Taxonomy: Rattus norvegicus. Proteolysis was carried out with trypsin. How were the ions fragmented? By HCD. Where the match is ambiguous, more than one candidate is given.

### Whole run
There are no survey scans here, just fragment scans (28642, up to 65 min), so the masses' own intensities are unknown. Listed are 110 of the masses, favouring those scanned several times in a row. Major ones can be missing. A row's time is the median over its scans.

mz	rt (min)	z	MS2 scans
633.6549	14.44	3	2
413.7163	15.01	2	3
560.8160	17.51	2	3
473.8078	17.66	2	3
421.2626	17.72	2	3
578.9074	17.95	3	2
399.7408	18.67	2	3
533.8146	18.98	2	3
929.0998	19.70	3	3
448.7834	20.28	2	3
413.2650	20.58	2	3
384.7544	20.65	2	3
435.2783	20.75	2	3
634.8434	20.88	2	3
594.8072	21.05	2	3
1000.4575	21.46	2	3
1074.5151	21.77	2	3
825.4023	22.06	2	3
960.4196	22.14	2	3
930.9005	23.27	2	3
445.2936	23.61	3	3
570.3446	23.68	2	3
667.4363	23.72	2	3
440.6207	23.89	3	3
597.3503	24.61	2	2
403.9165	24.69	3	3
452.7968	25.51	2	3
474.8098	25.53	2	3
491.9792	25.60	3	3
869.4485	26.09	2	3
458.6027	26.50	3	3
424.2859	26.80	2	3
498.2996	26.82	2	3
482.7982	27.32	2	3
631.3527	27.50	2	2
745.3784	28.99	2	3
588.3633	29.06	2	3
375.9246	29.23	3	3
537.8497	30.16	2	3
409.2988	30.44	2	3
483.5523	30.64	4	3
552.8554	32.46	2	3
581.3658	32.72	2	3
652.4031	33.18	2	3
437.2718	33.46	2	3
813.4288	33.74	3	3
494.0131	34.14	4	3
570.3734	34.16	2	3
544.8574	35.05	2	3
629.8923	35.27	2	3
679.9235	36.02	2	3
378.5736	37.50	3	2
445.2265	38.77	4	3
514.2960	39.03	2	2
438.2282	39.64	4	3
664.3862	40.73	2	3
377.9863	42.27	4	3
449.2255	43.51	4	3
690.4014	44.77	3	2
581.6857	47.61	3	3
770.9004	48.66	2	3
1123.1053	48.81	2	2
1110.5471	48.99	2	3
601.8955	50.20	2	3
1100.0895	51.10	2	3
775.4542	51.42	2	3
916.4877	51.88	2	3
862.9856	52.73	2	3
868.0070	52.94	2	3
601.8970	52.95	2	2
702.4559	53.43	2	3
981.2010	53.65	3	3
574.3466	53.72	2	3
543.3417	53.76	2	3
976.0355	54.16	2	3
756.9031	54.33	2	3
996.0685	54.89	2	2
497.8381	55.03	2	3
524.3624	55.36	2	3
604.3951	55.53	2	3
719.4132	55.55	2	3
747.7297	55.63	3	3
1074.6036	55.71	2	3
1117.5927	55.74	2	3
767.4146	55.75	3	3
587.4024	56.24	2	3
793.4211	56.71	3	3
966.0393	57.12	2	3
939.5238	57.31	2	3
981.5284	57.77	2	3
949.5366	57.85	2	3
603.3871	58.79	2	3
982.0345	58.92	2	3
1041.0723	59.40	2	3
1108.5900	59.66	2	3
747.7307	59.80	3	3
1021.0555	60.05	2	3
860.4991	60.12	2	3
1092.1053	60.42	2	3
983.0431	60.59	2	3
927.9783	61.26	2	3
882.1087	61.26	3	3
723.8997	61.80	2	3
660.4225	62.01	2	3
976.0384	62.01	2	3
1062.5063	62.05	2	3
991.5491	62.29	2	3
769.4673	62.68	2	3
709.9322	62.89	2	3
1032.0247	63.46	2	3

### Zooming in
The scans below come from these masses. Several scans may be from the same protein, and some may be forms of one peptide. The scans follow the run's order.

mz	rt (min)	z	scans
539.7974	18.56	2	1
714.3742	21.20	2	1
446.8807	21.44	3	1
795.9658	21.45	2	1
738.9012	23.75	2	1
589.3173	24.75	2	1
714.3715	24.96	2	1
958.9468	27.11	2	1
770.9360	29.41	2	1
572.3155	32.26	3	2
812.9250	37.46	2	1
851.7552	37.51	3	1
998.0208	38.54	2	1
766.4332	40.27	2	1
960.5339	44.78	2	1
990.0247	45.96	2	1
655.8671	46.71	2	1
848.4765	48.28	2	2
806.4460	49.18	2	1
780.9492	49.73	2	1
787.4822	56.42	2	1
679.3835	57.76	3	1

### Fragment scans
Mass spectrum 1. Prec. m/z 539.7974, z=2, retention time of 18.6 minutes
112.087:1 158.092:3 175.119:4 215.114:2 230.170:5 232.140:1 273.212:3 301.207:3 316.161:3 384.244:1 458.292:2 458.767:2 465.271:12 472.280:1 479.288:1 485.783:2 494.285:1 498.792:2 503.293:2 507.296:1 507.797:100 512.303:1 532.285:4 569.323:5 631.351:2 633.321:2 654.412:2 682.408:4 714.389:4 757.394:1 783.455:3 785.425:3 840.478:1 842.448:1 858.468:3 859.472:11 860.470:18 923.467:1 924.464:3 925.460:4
Match: [+229.1629]-AM[+15.9949]QGLTGR (probable)
Fragment matches: 112.087 Imm-R-NH3; 158.092 y1-NH3; 175.119 y1; 215.114 y2-NH3; 230.170 intact tag; 232.140 y2; 273.212 a1; 301.207 b1; 316.161 y3-NH3; 384.244 b2-CH4SO; 503.293 y5; 507.797 precursor-CH4SO²⁺; 512.303 b3-CH4SO; 569.323 b4-CH4SO; 631.351 y6; 633.321 b4; 682.408 b5-CH4SO; 714.389 y7-CH4SO; 783.455 b6-CH4SO; 840.478 b7-CH4SO

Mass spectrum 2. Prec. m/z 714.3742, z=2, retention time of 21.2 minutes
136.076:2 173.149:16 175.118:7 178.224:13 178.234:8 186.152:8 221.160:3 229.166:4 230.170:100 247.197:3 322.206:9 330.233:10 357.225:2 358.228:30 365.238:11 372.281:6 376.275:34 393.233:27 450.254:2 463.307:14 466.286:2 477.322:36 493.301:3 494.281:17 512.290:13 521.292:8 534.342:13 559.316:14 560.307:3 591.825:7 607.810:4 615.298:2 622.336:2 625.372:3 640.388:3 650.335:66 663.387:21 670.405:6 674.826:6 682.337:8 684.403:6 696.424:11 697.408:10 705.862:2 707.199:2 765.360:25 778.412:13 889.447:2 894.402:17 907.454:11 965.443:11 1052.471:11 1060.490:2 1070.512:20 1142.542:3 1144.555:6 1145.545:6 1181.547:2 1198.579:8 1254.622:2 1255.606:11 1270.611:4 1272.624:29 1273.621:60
Match: [+229.1629]-QYEDEASK[+229.1629] (secure)
Fragment matches: 136.076 Imm-Y; 230.170 intact tag; 330.233 a1; 358.228 b1; 376.275 y1; 463.307 y2; 493.301 a2; 521.292 b2; 534.342 y3; 622.336 a3; 650.335 b3; 663.387 y4; 705.862 precursor-NH3²⁺; 765.360 b4; 778.412 y5; 889.447 y6-H2O; 894.402 b5; 907.454 y6; 965.443 b6; 1052.471 b7; 1070.512 y7

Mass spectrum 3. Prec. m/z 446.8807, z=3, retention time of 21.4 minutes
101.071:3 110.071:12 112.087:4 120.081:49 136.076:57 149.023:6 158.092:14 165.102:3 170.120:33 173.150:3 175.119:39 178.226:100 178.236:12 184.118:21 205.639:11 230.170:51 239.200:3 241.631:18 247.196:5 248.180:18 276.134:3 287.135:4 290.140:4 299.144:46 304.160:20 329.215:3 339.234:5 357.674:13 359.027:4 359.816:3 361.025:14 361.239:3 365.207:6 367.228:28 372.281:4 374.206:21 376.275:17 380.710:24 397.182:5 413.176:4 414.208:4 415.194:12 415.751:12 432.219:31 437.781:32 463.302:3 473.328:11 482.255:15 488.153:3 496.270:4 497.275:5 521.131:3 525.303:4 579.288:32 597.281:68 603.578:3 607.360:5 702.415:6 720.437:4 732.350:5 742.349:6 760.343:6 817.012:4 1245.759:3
Match: [+229.1629]-HDDYFQER (secure)
Fragment matches: 101.071 Imm-Q; 110.071 Imm-H; 112.087 Imm-R-NH3; 120.081 Imm-F; 136.076 Imm-Y; 158.092 y1-NH3; 175.119 y1; 184.118 b1²⁺; 230.170 intact tag; 241.631 b2²⁺; 276.134 int(FQ); 287.135 y2-NH3; 290.140 b3-H2O²⁺; 299.144 b3²⁺; 304.160 y2; 339.234 a1; 367.228 b1; 414.208 y3-H2O; 415.194 y3-NH3; 432.219 y3; 482.255 b2; 579.288 y4; 597.281 b3; 732.350 a4; 742.349 y5; 760.343 b4

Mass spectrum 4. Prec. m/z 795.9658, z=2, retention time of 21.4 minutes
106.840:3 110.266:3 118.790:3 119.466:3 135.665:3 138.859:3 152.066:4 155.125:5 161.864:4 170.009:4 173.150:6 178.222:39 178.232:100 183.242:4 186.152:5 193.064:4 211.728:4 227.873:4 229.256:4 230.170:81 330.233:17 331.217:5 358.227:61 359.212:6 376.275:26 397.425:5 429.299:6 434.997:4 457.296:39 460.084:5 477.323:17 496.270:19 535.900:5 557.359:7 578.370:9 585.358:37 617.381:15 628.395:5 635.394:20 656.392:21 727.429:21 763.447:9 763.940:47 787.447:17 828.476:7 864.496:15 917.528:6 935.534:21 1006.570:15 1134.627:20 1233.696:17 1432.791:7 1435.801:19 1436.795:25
Match: [+229.1629]-QVQAATQGTTK[+229.1629] (secure)
Fragment matches: 230.170 intact tag; 330.233 a1; 358.227 b1; 376.275 y1; 429.299 a2; 457.296 b2; 477.323 y2; 557.359 a3; 578.370 y3; 585.358 b3; 617.381 y4-H2O; 628.395 a4; 635.394 y4; 656.392 b4; 727.429 b5; 763.447 y5; 787.447 precursor-NH3²⁺; 828.476 b6; 864.496 y6; 917.528 y7-H2O; 935.534 y7; 1006.570 y8; 1134.627 y9; 1233.696 y10

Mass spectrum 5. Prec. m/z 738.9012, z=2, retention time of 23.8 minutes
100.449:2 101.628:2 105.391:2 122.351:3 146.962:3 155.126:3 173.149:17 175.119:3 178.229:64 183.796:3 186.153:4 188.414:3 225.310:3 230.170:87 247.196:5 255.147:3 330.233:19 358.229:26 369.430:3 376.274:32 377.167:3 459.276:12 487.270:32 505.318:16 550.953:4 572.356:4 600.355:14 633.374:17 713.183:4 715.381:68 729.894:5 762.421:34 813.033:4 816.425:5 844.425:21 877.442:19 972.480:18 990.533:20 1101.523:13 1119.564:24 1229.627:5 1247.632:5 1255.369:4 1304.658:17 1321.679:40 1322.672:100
Match: [+229.1629]-QELDEQEK[+229.1629] (secure)
Fragment matches: 230.170 intact tag; 330.233 a1; 358.229 b1; 376.274 y1; 459.276 a2; 487.270 b2; 505.318 y2; 572.356 a3; 600.355 b3; 633.374 y3; 715.381 b4; 729.894 precursor-H2O²⁺; 762.421 y4; 816.425 a5; 844.425 b5; 877.442 y5; 972.480 b6; 990.533 y6; 1101.523 b7; 1119.564 y7

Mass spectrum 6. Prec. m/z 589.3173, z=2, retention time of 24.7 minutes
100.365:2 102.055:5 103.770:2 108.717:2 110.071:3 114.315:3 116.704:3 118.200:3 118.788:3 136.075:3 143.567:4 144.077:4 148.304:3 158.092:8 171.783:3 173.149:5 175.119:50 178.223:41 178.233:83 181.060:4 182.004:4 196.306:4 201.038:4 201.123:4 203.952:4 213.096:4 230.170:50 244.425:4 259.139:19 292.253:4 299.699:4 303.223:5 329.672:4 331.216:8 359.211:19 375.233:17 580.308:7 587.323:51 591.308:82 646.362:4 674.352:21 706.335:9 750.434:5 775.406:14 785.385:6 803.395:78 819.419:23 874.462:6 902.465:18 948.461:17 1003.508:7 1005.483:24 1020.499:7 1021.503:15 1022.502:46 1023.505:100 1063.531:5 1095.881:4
Match: [+229.1629]-ELDSEVTR (secure)
Fragment matches: 102.055 Imm-E; 158.092 y1-NH3; 175.119 y1; 201.123 int(VT); 230.170 intact tag; 259.139 y2-NH3; 331.216 a1; 359.211 b1; 375.233 y3; 580.308 precursor-H2O²⁺; 587.323 b3; 591.308 y5; 646.362 a4; 674.352 b4; 706.335 y6; 775.406 a5; 785.385 b5-H2O; 803.395 b5; 819.419 y7; 902.465 b6; 1003.508 b7

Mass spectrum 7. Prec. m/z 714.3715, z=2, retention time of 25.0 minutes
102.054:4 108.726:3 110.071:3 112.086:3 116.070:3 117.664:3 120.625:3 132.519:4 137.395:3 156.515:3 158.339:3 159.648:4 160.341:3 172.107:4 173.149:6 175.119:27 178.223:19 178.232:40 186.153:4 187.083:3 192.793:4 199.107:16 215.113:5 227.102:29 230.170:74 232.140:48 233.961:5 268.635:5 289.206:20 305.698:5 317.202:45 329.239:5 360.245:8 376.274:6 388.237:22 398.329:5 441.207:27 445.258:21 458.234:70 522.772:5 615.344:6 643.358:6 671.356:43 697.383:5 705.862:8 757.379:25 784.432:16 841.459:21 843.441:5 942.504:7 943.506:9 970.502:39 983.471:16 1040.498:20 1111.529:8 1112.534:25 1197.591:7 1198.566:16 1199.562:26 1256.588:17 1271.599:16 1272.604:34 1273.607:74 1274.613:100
Match: [+229.1629]-SAGPELGEPEGR (secure)
Fragment matches: 102.054 Imm-E; 112.086 Imm-R-NH3; 175.119 y1; 199.107 int(PE-CO); 215.113 y2-NH3; 227.102 int(PE); 230.170 intact tag; 232.140 y2; 289.206 a1; 317.202 b1; 360.245 a2; 388.237 b2; 441.207 y4-NH3; 445.258 b3; 458.234 y4; 643.358 a5; 671.356 b5; 705.862 precursor-NH3²⁺; 757.379 y7; 784.432 b6; 841.459 b7; 942.504 a8; 970.502 b8; 983.471 y9; 1040.498 y10; 1111.529 y11

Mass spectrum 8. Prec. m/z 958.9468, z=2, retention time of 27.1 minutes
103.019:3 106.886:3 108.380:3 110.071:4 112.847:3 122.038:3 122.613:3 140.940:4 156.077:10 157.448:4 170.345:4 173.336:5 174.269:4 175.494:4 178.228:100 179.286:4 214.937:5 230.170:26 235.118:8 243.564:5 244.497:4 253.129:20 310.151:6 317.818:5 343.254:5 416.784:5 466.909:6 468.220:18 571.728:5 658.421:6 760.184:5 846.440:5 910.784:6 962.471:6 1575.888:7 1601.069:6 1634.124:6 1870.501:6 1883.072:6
Match: [+229.1629]-ISESAEDNAM[+15.9949]GVTGGPH (probable)
Fragment matches: 110.071 Imm-H; 156.077 y1; 230.170 intact tag; 235.118 y2-H2O; 253.129 y2; 310.151 y3; 343.254 b1; 468.220 y5; 846.440 b6

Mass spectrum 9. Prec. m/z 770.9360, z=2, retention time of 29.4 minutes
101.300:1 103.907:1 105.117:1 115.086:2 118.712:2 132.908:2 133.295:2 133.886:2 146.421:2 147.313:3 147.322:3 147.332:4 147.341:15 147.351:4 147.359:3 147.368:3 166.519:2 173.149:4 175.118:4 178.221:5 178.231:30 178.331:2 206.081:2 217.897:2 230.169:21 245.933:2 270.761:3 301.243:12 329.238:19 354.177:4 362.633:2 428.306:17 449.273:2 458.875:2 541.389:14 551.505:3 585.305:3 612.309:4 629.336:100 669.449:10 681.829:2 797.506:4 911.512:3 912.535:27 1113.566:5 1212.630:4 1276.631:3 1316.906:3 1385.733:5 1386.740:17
Match: [+229.1629]-VVLQQDPQQTR (secure)
Fragment matches: 175.118 y1; 230.169 intact tag; 301.243 a1; 329.238 b1; 354.177 int(PQQ); 428.306 b2; 541.389 b3; 612.309 y5-NH3; 629.336 y5; 669.449 b4; 797.506 b5; 912.535 b6; 1113.566 y9; 1212.630 y10

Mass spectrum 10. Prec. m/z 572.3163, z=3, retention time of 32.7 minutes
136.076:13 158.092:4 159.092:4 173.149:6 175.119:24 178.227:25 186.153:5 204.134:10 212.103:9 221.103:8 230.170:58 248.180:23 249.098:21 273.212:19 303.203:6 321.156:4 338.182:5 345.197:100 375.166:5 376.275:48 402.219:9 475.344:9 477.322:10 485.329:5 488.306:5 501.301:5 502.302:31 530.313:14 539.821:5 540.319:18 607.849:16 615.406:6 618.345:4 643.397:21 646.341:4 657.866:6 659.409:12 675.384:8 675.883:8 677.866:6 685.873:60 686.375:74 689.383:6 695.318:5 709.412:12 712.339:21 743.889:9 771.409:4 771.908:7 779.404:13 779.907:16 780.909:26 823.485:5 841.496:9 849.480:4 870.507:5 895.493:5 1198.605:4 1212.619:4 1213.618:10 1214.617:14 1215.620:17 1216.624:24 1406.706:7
Match: [+229.1629]-N[+0.9840]GPFK[+229.1629]PNYYR (secure)
Fragment matches: 136.076 Imm-Y; 158.092 y1-NH3; 175.119 y1; 230.170 intact tag; 321.156 y2-NH3; 338.182 y2; 345.197 b1; 375.166 int(PNY); 402.219 b2; 502.302 b5²⁺; 607.849 b7²⁺; 618.345 a4; 646.341 b4; 659.409 int(GPFK[+229.1629]); 685.873 y9²⁺; 686.375 y9²⁺ iso1; 689.383 b8²⁺; 695.318 y5-NH3; 712.339 y5

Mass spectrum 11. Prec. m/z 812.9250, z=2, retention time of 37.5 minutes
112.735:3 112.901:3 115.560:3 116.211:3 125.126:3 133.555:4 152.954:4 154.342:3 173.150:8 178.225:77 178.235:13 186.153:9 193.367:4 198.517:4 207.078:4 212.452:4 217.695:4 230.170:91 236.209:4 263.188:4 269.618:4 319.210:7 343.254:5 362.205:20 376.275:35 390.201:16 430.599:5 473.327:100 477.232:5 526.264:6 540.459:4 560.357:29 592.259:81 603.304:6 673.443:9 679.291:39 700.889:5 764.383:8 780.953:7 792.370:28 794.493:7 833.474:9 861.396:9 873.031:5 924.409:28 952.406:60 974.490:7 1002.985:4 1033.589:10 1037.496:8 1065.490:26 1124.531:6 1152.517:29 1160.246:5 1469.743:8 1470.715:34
Match: [+229.1629]-C[+57.0215]SDSLC[+57.0215]LSPK[+229.1629] (secure)
Fragment matches: 230.170 intact tag; 362.205 a1; 376.275 y1; 390.201 b1; 473.327 y2; 477.232 b2; 560.357 y3; 592.259 b3; 673.443 y4; 679.291 b4; 764.383 a5; 792.370 b5; 833.474 y5; 924.409 a6; 952.406 b6; 1033.589 y7; 1037.496 a7; 1065.490 b7; 1124.531 a8; 1152.517 b8

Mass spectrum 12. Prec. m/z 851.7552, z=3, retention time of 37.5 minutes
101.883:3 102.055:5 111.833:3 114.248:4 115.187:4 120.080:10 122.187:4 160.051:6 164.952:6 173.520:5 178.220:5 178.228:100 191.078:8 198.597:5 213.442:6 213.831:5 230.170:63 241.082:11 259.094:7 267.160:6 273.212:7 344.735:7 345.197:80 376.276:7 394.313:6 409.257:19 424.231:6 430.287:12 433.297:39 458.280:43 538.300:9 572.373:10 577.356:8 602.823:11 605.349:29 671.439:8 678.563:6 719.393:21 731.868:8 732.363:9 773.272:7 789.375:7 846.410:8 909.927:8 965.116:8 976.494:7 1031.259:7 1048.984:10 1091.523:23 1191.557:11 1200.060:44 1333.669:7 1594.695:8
Match: [+229.1629]-DLFNQEDEEEEEEVRGK[+229.1629] (probable)
Fragment matches: 102.055 Imm-E; 120.080 Imm-F; 230.170 intact tag; 241.082 int(EE-H2O); 259.094 int(EE); 344.735 y4²⁺; 345.197 b1; 376.276 y1; 409.257 y5²⁺; 430.287 a2; 433.297 y2; 458.280 b2; 538.300 y7²⁺; 572.373 y3-NH3; 577.356 a3; 602.823 y8²⁺; 605.349 b3; 671.439 y4-NH3; 719.393 b4; 731.868 y10²⁺; 732.363 y10²⁺ iso1; 789.375 y11²⁺; 976.494 b6; 1091.523 b7; 1333.669 y9

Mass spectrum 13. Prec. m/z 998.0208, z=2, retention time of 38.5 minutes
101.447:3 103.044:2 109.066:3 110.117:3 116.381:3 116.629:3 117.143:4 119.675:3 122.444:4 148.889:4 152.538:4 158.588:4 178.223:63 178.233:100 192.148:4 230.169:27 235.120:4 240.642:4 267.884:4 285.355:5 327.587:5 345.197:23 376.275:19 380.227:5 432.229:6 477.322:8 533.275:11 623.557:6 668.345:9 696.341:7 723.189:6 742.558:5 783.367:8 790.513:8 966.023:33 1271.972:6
Match: [+229.1629]-DSTYSM[+15.9949]SSTLSLTK[+229.1629] (secure)
Fragment matches: 230.169 intact tag; 345.197 b1; 376.275 y1; 432.229 b2; 477.322 y2; 533.275 b3; 668.345 a4; 696.341 b4; 783.367 b5; 790.513 y5; 966.023 precursor-CH4SO²⁺

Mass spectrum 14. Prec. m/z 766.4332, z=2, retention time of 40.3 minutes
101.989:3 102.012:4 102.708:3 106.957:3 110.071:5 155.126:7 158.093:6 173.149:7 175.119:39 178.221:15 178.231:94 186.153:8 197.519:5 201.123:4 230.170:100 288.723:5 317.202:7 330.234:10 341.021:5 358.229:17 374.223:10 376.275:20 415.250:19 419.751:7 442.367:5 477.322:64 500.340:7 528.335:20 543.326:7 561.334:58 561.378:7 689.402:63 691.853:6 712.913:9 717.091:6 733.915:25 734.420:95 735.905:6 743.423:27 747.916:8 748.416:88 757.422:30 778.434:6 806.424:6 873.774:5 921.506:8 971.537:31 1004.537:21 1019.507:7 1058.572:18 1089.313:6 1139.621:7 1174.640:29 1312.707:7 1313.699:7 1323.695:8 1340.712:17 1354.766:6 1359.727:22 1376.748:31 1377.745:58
Match: [+229.1629]-QGLGGTLDSVTVR (secure)
Fragment matches: 158.093 y1-NH3; 175.119 y1; 230.170 intact tag; 330.234 a1; 358.229 b1; 415.250 b2; 500.340 a3; 528.335 b3; 543.326 y5-H2O; 561.334 y5; 743.423 b6; 971.537 b8; 1004.537 y10; 1058.572 b9; 1139.621 b10-H2O; 1174.640 y12

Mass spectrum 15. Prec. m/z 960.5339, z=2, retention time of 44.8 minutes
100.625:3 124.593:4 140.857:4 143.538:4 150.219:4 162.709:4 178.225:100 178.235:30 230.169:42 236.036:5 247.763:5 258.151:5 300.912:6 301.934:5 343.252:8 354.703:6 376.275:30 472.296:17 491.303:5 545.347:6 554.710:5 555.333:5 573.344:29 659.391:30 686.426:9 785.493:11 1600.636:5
Match: [+229.1629]-LETIVC[+57.0215]TGSAPADK[+229.1629] (probable)
Fragment matches: 230.169 intact tag; 343.252 b1; 376.275 y1; 472.296 b2; 491.303 y2; 545.347 a3; 555.333 b3-H2O; 573.344 b3; 659.391 y4; 686.426 b4; 785.493 b5

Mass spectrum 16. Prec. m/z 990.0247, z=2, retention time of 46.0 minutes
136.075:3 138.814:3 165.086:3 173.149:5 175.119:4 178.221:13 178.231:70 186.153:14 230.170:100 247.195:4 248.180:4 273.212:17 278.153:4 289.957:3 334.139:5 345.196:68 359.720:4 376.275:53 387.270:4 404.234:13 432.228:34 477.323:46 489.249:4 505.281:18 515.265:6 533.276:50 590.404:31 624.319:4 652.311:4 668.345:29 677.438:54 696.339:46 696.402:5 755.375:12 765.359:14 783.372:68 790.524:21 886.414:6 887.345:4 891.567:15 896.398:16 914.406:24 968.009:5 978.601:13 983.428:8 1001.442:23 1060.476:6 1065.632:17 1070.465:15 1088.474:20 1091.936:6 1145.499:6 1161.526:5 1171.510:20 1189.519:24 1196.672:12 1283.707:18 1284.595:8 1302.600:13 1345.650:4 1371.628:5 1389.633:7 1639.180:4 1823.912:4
Compared with scan 13, this peptide measures about 15.99 Da lighter. Shared peaks include scan 13's b1, b2, b3, b4, b5, y1, y2 and y5.
Match: [+229.1629]-DSTYSMSSTLSLTK[+229.1629] (secure)
Fragment matches: 136.075 Imm-Y; 230.170 intact tag; 345.196 b1; 376.275 y1; 404.234 a2; 432.228 b2; 477.323 y2; 505.281 a3; 515.265 b3-H2O; 533.276 b3; 590.404 y3; 668.345 a4; 677.438 y4; 696.339 b4; 755.375 a5; 765.359 b5-H2O; 783.372 b5; 790.524 y5; 886.414 a6; 891.567 y6; 896.398 b6-H2O; 914.406 b6; 978.601 y7; 983.428 b7-H2O; 1001.442 b7; 1060.476 a8; 1065.632 y8; 1070.465 b8-H2O; 1088.474 b8; 1161.526 a9; 1171.510 b9-H2O; 1189.519 b9; 1196.672 y9; 1283.707 y10; 1284.595 b10-H2O; 1302.600 b10; 1371.628 b11-H2O; 1389.633 b11

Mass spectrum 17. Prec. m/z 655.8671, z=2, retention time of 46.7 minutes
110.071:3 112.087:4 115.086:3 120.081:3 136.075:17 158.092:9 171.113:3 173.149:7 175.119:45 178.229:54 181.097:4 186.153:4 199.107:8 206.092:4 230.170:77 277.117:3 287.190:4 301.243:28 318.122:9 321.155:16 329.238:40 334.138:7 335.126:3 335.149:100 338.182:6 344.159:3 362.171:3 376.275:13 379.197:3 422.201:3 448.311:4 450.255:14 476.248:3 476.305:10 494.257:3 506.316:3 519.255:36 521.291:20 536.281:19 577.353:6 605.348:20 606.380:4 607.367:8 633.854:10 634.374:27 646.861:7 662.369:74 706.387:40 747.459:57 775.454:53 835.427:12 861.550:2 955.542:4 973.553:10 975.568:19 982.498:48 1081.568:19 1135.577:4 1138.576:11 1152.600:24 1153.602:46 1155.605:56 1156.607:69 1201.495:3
Match: [+229.1629]-VFEGIPTYR (secure)
Fragment matches: 112.087 Imm-R-NH3; 120.081 Imm-F; 136.075 Imm-Y; 158.092 y1-NH3; 171.113 int(GI); 175.119 y1; 181.097 int(PT-H2O); 199.107 int(PT); 230.170 intact tag; 277.117 int(FE); 301.243 a1; 321.155 y2-NH3; 329.238 b1; 334.138 int(FEG); 338.182 y2; 344.159 int(PTY-H2O); 362.171 int(PTY); 422.201 y3-NH3; 448.311 a2; 476.305 b2; 519.255 y4-NH3; 536.281 y4; 577.353 a3; 605.348 b3; 646.861 precursor-H2O²⁺; 662.369 b4; 706.387 y6; 775.454 b5; 835.427 y7; 955.542 b7-H2O; 973.553 b7; 982.498 y8
Likely interfering peptide: [+229.1629]-GYALLIDC[+57.0215]R (2+, m/z 655.36): 335.149 y2; 450.255 b2; 521.291 b3; 634.374 b4; 747.459 b5; 975.568 b7

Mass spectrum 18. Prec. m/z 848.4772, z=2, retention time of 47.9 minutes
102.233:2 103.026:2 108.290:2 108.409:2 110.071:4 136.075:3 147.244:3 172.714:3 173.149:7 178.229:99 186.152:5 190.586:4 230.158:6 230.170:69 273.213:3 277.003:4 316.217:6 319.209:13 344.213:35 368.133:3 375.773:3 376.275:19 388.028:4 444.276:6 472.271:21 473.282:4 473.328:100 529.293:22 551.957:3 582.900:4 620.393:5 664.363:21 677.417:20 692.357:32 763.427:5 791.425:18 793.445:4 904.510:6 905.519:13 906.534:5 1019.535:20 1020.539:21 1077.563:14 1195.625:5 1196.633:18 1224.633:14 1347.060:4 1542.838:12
Match: [+229.1629]-NQGYVLDGFPK[+229.1629] (secure)
Fragment matches: 136.075 Imm-Y; 230.170 intact tag; 316.217 a1; 344.213 b1; 376.275 y1; 444.276 a2; 472.271 b2; 473.328 y2; 529.293 b3; 620.393 y3; 664.363 a4; 677.417 y4; 692.357 b4; 763.427 a5; 791.425 b5; 904.510 b6; 1019.535 b7; 1020.539 b7 iso1

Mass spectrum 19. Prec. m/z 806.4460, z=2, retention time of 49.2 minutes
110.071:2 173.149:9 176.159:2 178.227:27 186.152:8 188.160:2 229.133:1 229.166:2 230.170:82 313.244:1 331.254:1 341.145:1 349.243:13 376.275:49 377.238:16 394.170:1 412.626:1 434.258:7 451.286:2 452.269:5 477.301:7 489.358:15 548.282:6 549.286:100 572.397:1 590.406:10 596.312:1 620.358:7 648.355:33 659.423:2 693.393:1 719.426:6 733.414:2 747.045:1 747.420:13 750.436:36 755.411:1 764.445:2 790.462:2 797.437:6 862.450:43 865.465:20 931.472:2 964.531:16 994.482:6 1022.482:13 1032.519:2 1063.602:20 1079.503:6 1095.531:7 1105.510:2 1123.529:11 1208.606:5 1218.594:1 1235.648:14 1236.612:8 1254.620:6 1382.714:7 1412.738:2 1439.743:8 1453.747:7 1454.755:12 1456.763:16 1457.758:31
Match: [+229.1629]-FGDVVDC[+57.0215]TLK[+229.1629] (secure)
Fragment matches: 230.170 intact tag; 349.243 a1; 376.275 y1; 377.238 b1; 434.258 b2; 489.358 y2; 549.286 b3; 572.397 y3-H2O; 590.406 y3; 620.358 a4; 648.355 b4; 719.426 a5; 733.414 y4-NH3; 747.420 b5; 750.436 y4; 797.437 precursor-H2O²⁺; 862.450 b6; 865.465 y5; 964.531 y6; 994.482 a7; 1022.482 b7; 1063.602 y7; 1095.531 a8; 1105.510 b8-H2O; 1123.529 b8; 1218.594 b9-H2O; 1235.648 y9; 1236.612 b9

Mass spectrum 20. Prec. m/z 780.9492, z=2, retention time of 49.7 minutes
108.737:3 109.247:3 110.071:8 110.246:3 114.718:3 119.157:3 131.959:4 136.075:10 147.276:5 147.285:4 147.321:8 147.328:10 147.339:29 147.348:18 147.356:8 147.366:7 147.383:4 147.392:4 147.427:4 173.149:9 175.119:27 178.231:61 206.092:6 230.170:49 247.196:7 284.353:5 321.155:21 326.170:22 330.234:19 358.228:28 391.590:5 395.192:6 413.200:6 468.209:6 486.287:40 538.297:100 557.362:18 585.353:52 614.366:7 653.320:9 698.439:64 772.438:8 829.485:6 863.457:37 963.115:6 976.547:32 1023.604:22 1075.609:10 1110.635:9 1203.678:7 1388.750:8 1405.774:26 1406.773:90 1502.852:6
Match: [+229.1629]-QQVLPLDSIYR (secure)
Fragment matches: 136.075 Imm-Y; 175.119 y1; 230.170 intact tag; 321.155 y2-NH3; 326.170 int(PLD); 330.234 a1; 358.228 b1; 413.200 int(PLDS); 486.287 b2; 538.297 y4; 557.362 a3; 585.353 b3; 653.320 y5; 698.439 b4; 772.438 precursor-NH3²⁺; 863.457 y7; 976.547 y8; 1023.604 b7; 1075.609 y9; 1110.635 b8; 1203.678 y10

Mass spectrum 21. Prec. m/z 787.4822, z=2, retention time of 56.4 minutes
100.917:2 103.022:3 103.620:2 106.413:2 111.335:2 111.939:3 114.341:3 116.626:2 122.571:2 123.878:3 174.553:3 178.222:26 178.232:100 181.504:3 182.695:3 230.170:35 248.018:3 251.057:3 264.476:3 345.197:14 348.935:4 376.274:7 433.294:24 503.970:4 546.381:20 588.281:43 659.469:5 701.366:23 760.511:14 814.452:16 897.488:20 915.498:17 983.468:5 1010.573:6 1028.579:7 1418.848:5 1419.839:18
Match: [+229.1629]-DQDLITIIGK[+229.1629] (secure)
Fragment matches: 230.170 intact tag; 345.197 b1; 376.274 y1; 433.294 y2; 546.381 y3; 588.281 b3; 659.469 y4; 701.366 b4; 760.511 y5; 814.452 b5; 897.488 b6-H2O; 915.498 b6; 1010.573 b7-H2O; 1028.579 b7

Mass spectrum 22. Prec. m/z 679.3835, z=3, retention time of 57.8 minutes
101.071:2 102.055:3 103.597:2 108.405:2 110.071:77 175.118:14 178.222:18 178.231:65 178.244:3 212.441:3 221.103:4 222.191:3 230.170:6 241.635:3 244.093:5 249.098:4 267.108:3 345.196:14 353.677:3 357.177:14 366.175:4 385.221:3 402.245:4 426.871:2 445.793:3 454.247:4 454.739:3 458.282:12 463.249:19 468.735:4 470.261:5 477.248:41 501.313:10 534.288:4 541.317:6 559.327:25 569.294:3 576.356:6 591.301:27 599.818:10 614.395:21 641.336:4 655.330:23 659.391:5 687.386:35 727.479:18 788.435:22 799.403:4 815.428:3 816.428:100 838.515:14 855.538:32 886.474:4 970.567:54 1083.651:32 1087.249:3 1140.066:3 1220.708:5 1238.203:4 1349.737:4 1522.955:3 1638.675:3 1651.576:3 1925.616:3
Match: [+229.1629]-DLTQEHLDQLLVNLR (secure)
Fragment matches: 101.071 Imm-Q; 102.055 Imm-E; 110.071 Imm-H; 175.118 y1; 230.170 intact tag; 244.093 int(DQ); 249.098 int(EH-H2O); 267.108 int(EH); 345.196 b1; 357.177 int(LDQ); 366.175 int(HLD); 385.221 y3-NH3; 402.245 y3; 458.282 b2; 468.735 b6-NH3²⁺; 470.261 int(LDQL); 477.248 b6²⁺; 501.313 y4; 541.317 b3-H2O; 559.327 b3; 591.301 b8²⁺; 614.395 y5; 655.330 b9²⁺; 659.391 a4; 687.386 b4; 727.479 y6; 788.435 a5; 799.403 b5-NH3; 816.428 b5; 838.515 y7-NH3; 855.538 y7; 970.567 y8; 1083.651 y9; 1220.708 y10

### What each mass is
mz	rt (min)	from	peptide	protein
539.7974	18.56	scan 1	[+229.1629]-AM[+15.9949]QGLTGR	U2af2
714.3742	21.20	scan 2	[+229.1629]-QYEDEASK[+229.1629]	Ppl
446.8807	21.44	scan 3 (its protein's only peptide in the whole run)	[+229.1629]-HDDYFQER	Cpsf7 (rests on one peptide)
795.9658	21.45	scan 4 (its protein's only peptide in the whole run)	[+229.1629]-QVQAATQGTTK[+229.1629]	Hirip3 (rests on one peptide)
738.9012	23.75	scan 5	[+229.1629]-QELDEQEK[+229.1629]	Smchd1
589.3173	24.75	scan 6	[+229.1629]-ELDSEVTR	Ppl
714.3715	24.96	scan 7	[+229.1629]-SAGPELGEPEGR	Spag4
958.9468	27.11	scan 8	[+229.1629]-ISESAEDNAM[+15.9949]GVTGGPH	Spag4
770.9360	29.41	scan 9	[+229.1629]-VVLQQDPQQTR	Ppl
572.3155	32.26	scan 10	[+229.1629]-N[+0.9840]GPFK[+229.1629]PNYYR	Ahcyl1
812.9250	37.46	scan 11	[+229.1629]-C[+57.0215]SDSLC[+57.0215]LSPK[+229.1629]	Smchd1
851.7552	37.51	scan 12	[+229.1629]-DLFNQEDEEEEEEVRGK[+229.1629]	Ak7
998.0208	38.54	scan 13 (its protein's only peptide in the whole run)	[+229.1629]-DSTYSM[+15.9949]SSTLSLTK[+229.1629]	Ig-like domain-containing protein (B2RZB2) (rests on one peptide)
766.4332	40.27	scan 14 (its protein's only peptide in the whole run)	[+229.1629]-QGLGGTLDSVTVR	Ckap2 (rests on one peptide)
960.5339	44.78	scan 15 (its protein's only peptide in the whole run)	[+229.1629]-LETIVC[+57.0215]TGSAPADK[+229.1629]	Fnip1 (rests on one peptide)
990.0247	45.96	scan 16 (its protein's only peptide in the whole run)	[+229.1629]-DSTYSMSSTLSLTK[+229.1629]	Ig-like domain-containing protein (B2RZB2) (rests on one peptide)
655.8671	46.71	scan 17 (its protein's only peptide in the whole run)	[+229.1629]-VFEGIPTYR	Scarb1 (rests on one peptide)
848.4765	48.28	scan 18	[+229.1629]-NQGYVLDGFPK[+229.1629]	Ak7
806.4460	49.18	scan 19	[+229.1629]-FGDVVDC[+57.0215]TLK[+229.1629]	Hnrnpd
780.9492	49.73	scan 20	[+229.1629]-QQVLPLDSIYR	Smchd1
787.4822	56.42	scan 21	[+229.1629]-DQDLITIIGK[+229.1629]	Hdlbp
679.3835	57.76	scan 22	[+229.1629]-DLTQEHLDQLLVNLR	Ak7

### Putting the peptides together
- Scans 2, 6 and 9: 3 peptides of Periplakin (Ppl, A6K4P2). These scans cover residues 1134-1141, 1445-1455 and 1530-1537 of its 1754 residues.
- Scans 5, 11 and 20: 3 peptides of Structural maintenance of chromosomes flexible hinge domain containing 1 (Smchd1, A0A8I6GAU4). These scans cover residues 1857-1867, 2029-2036 and 2053-2062 of its 2092 residues.
- Scans 7 and 8: 2 peptides of Sperm associated antigen 4, isoform CRA_b (Spag4, A6KI78). These scans cover residues 41-52 and 428-444 of its 444 residues.
- Scans 12, 18 and 22: 3 peptides of Adenylate kinase 7 (Ak7, A0ABK0LVX3). These scans cover residues 316-330, 476-486 and 493-509 of its 724 residues.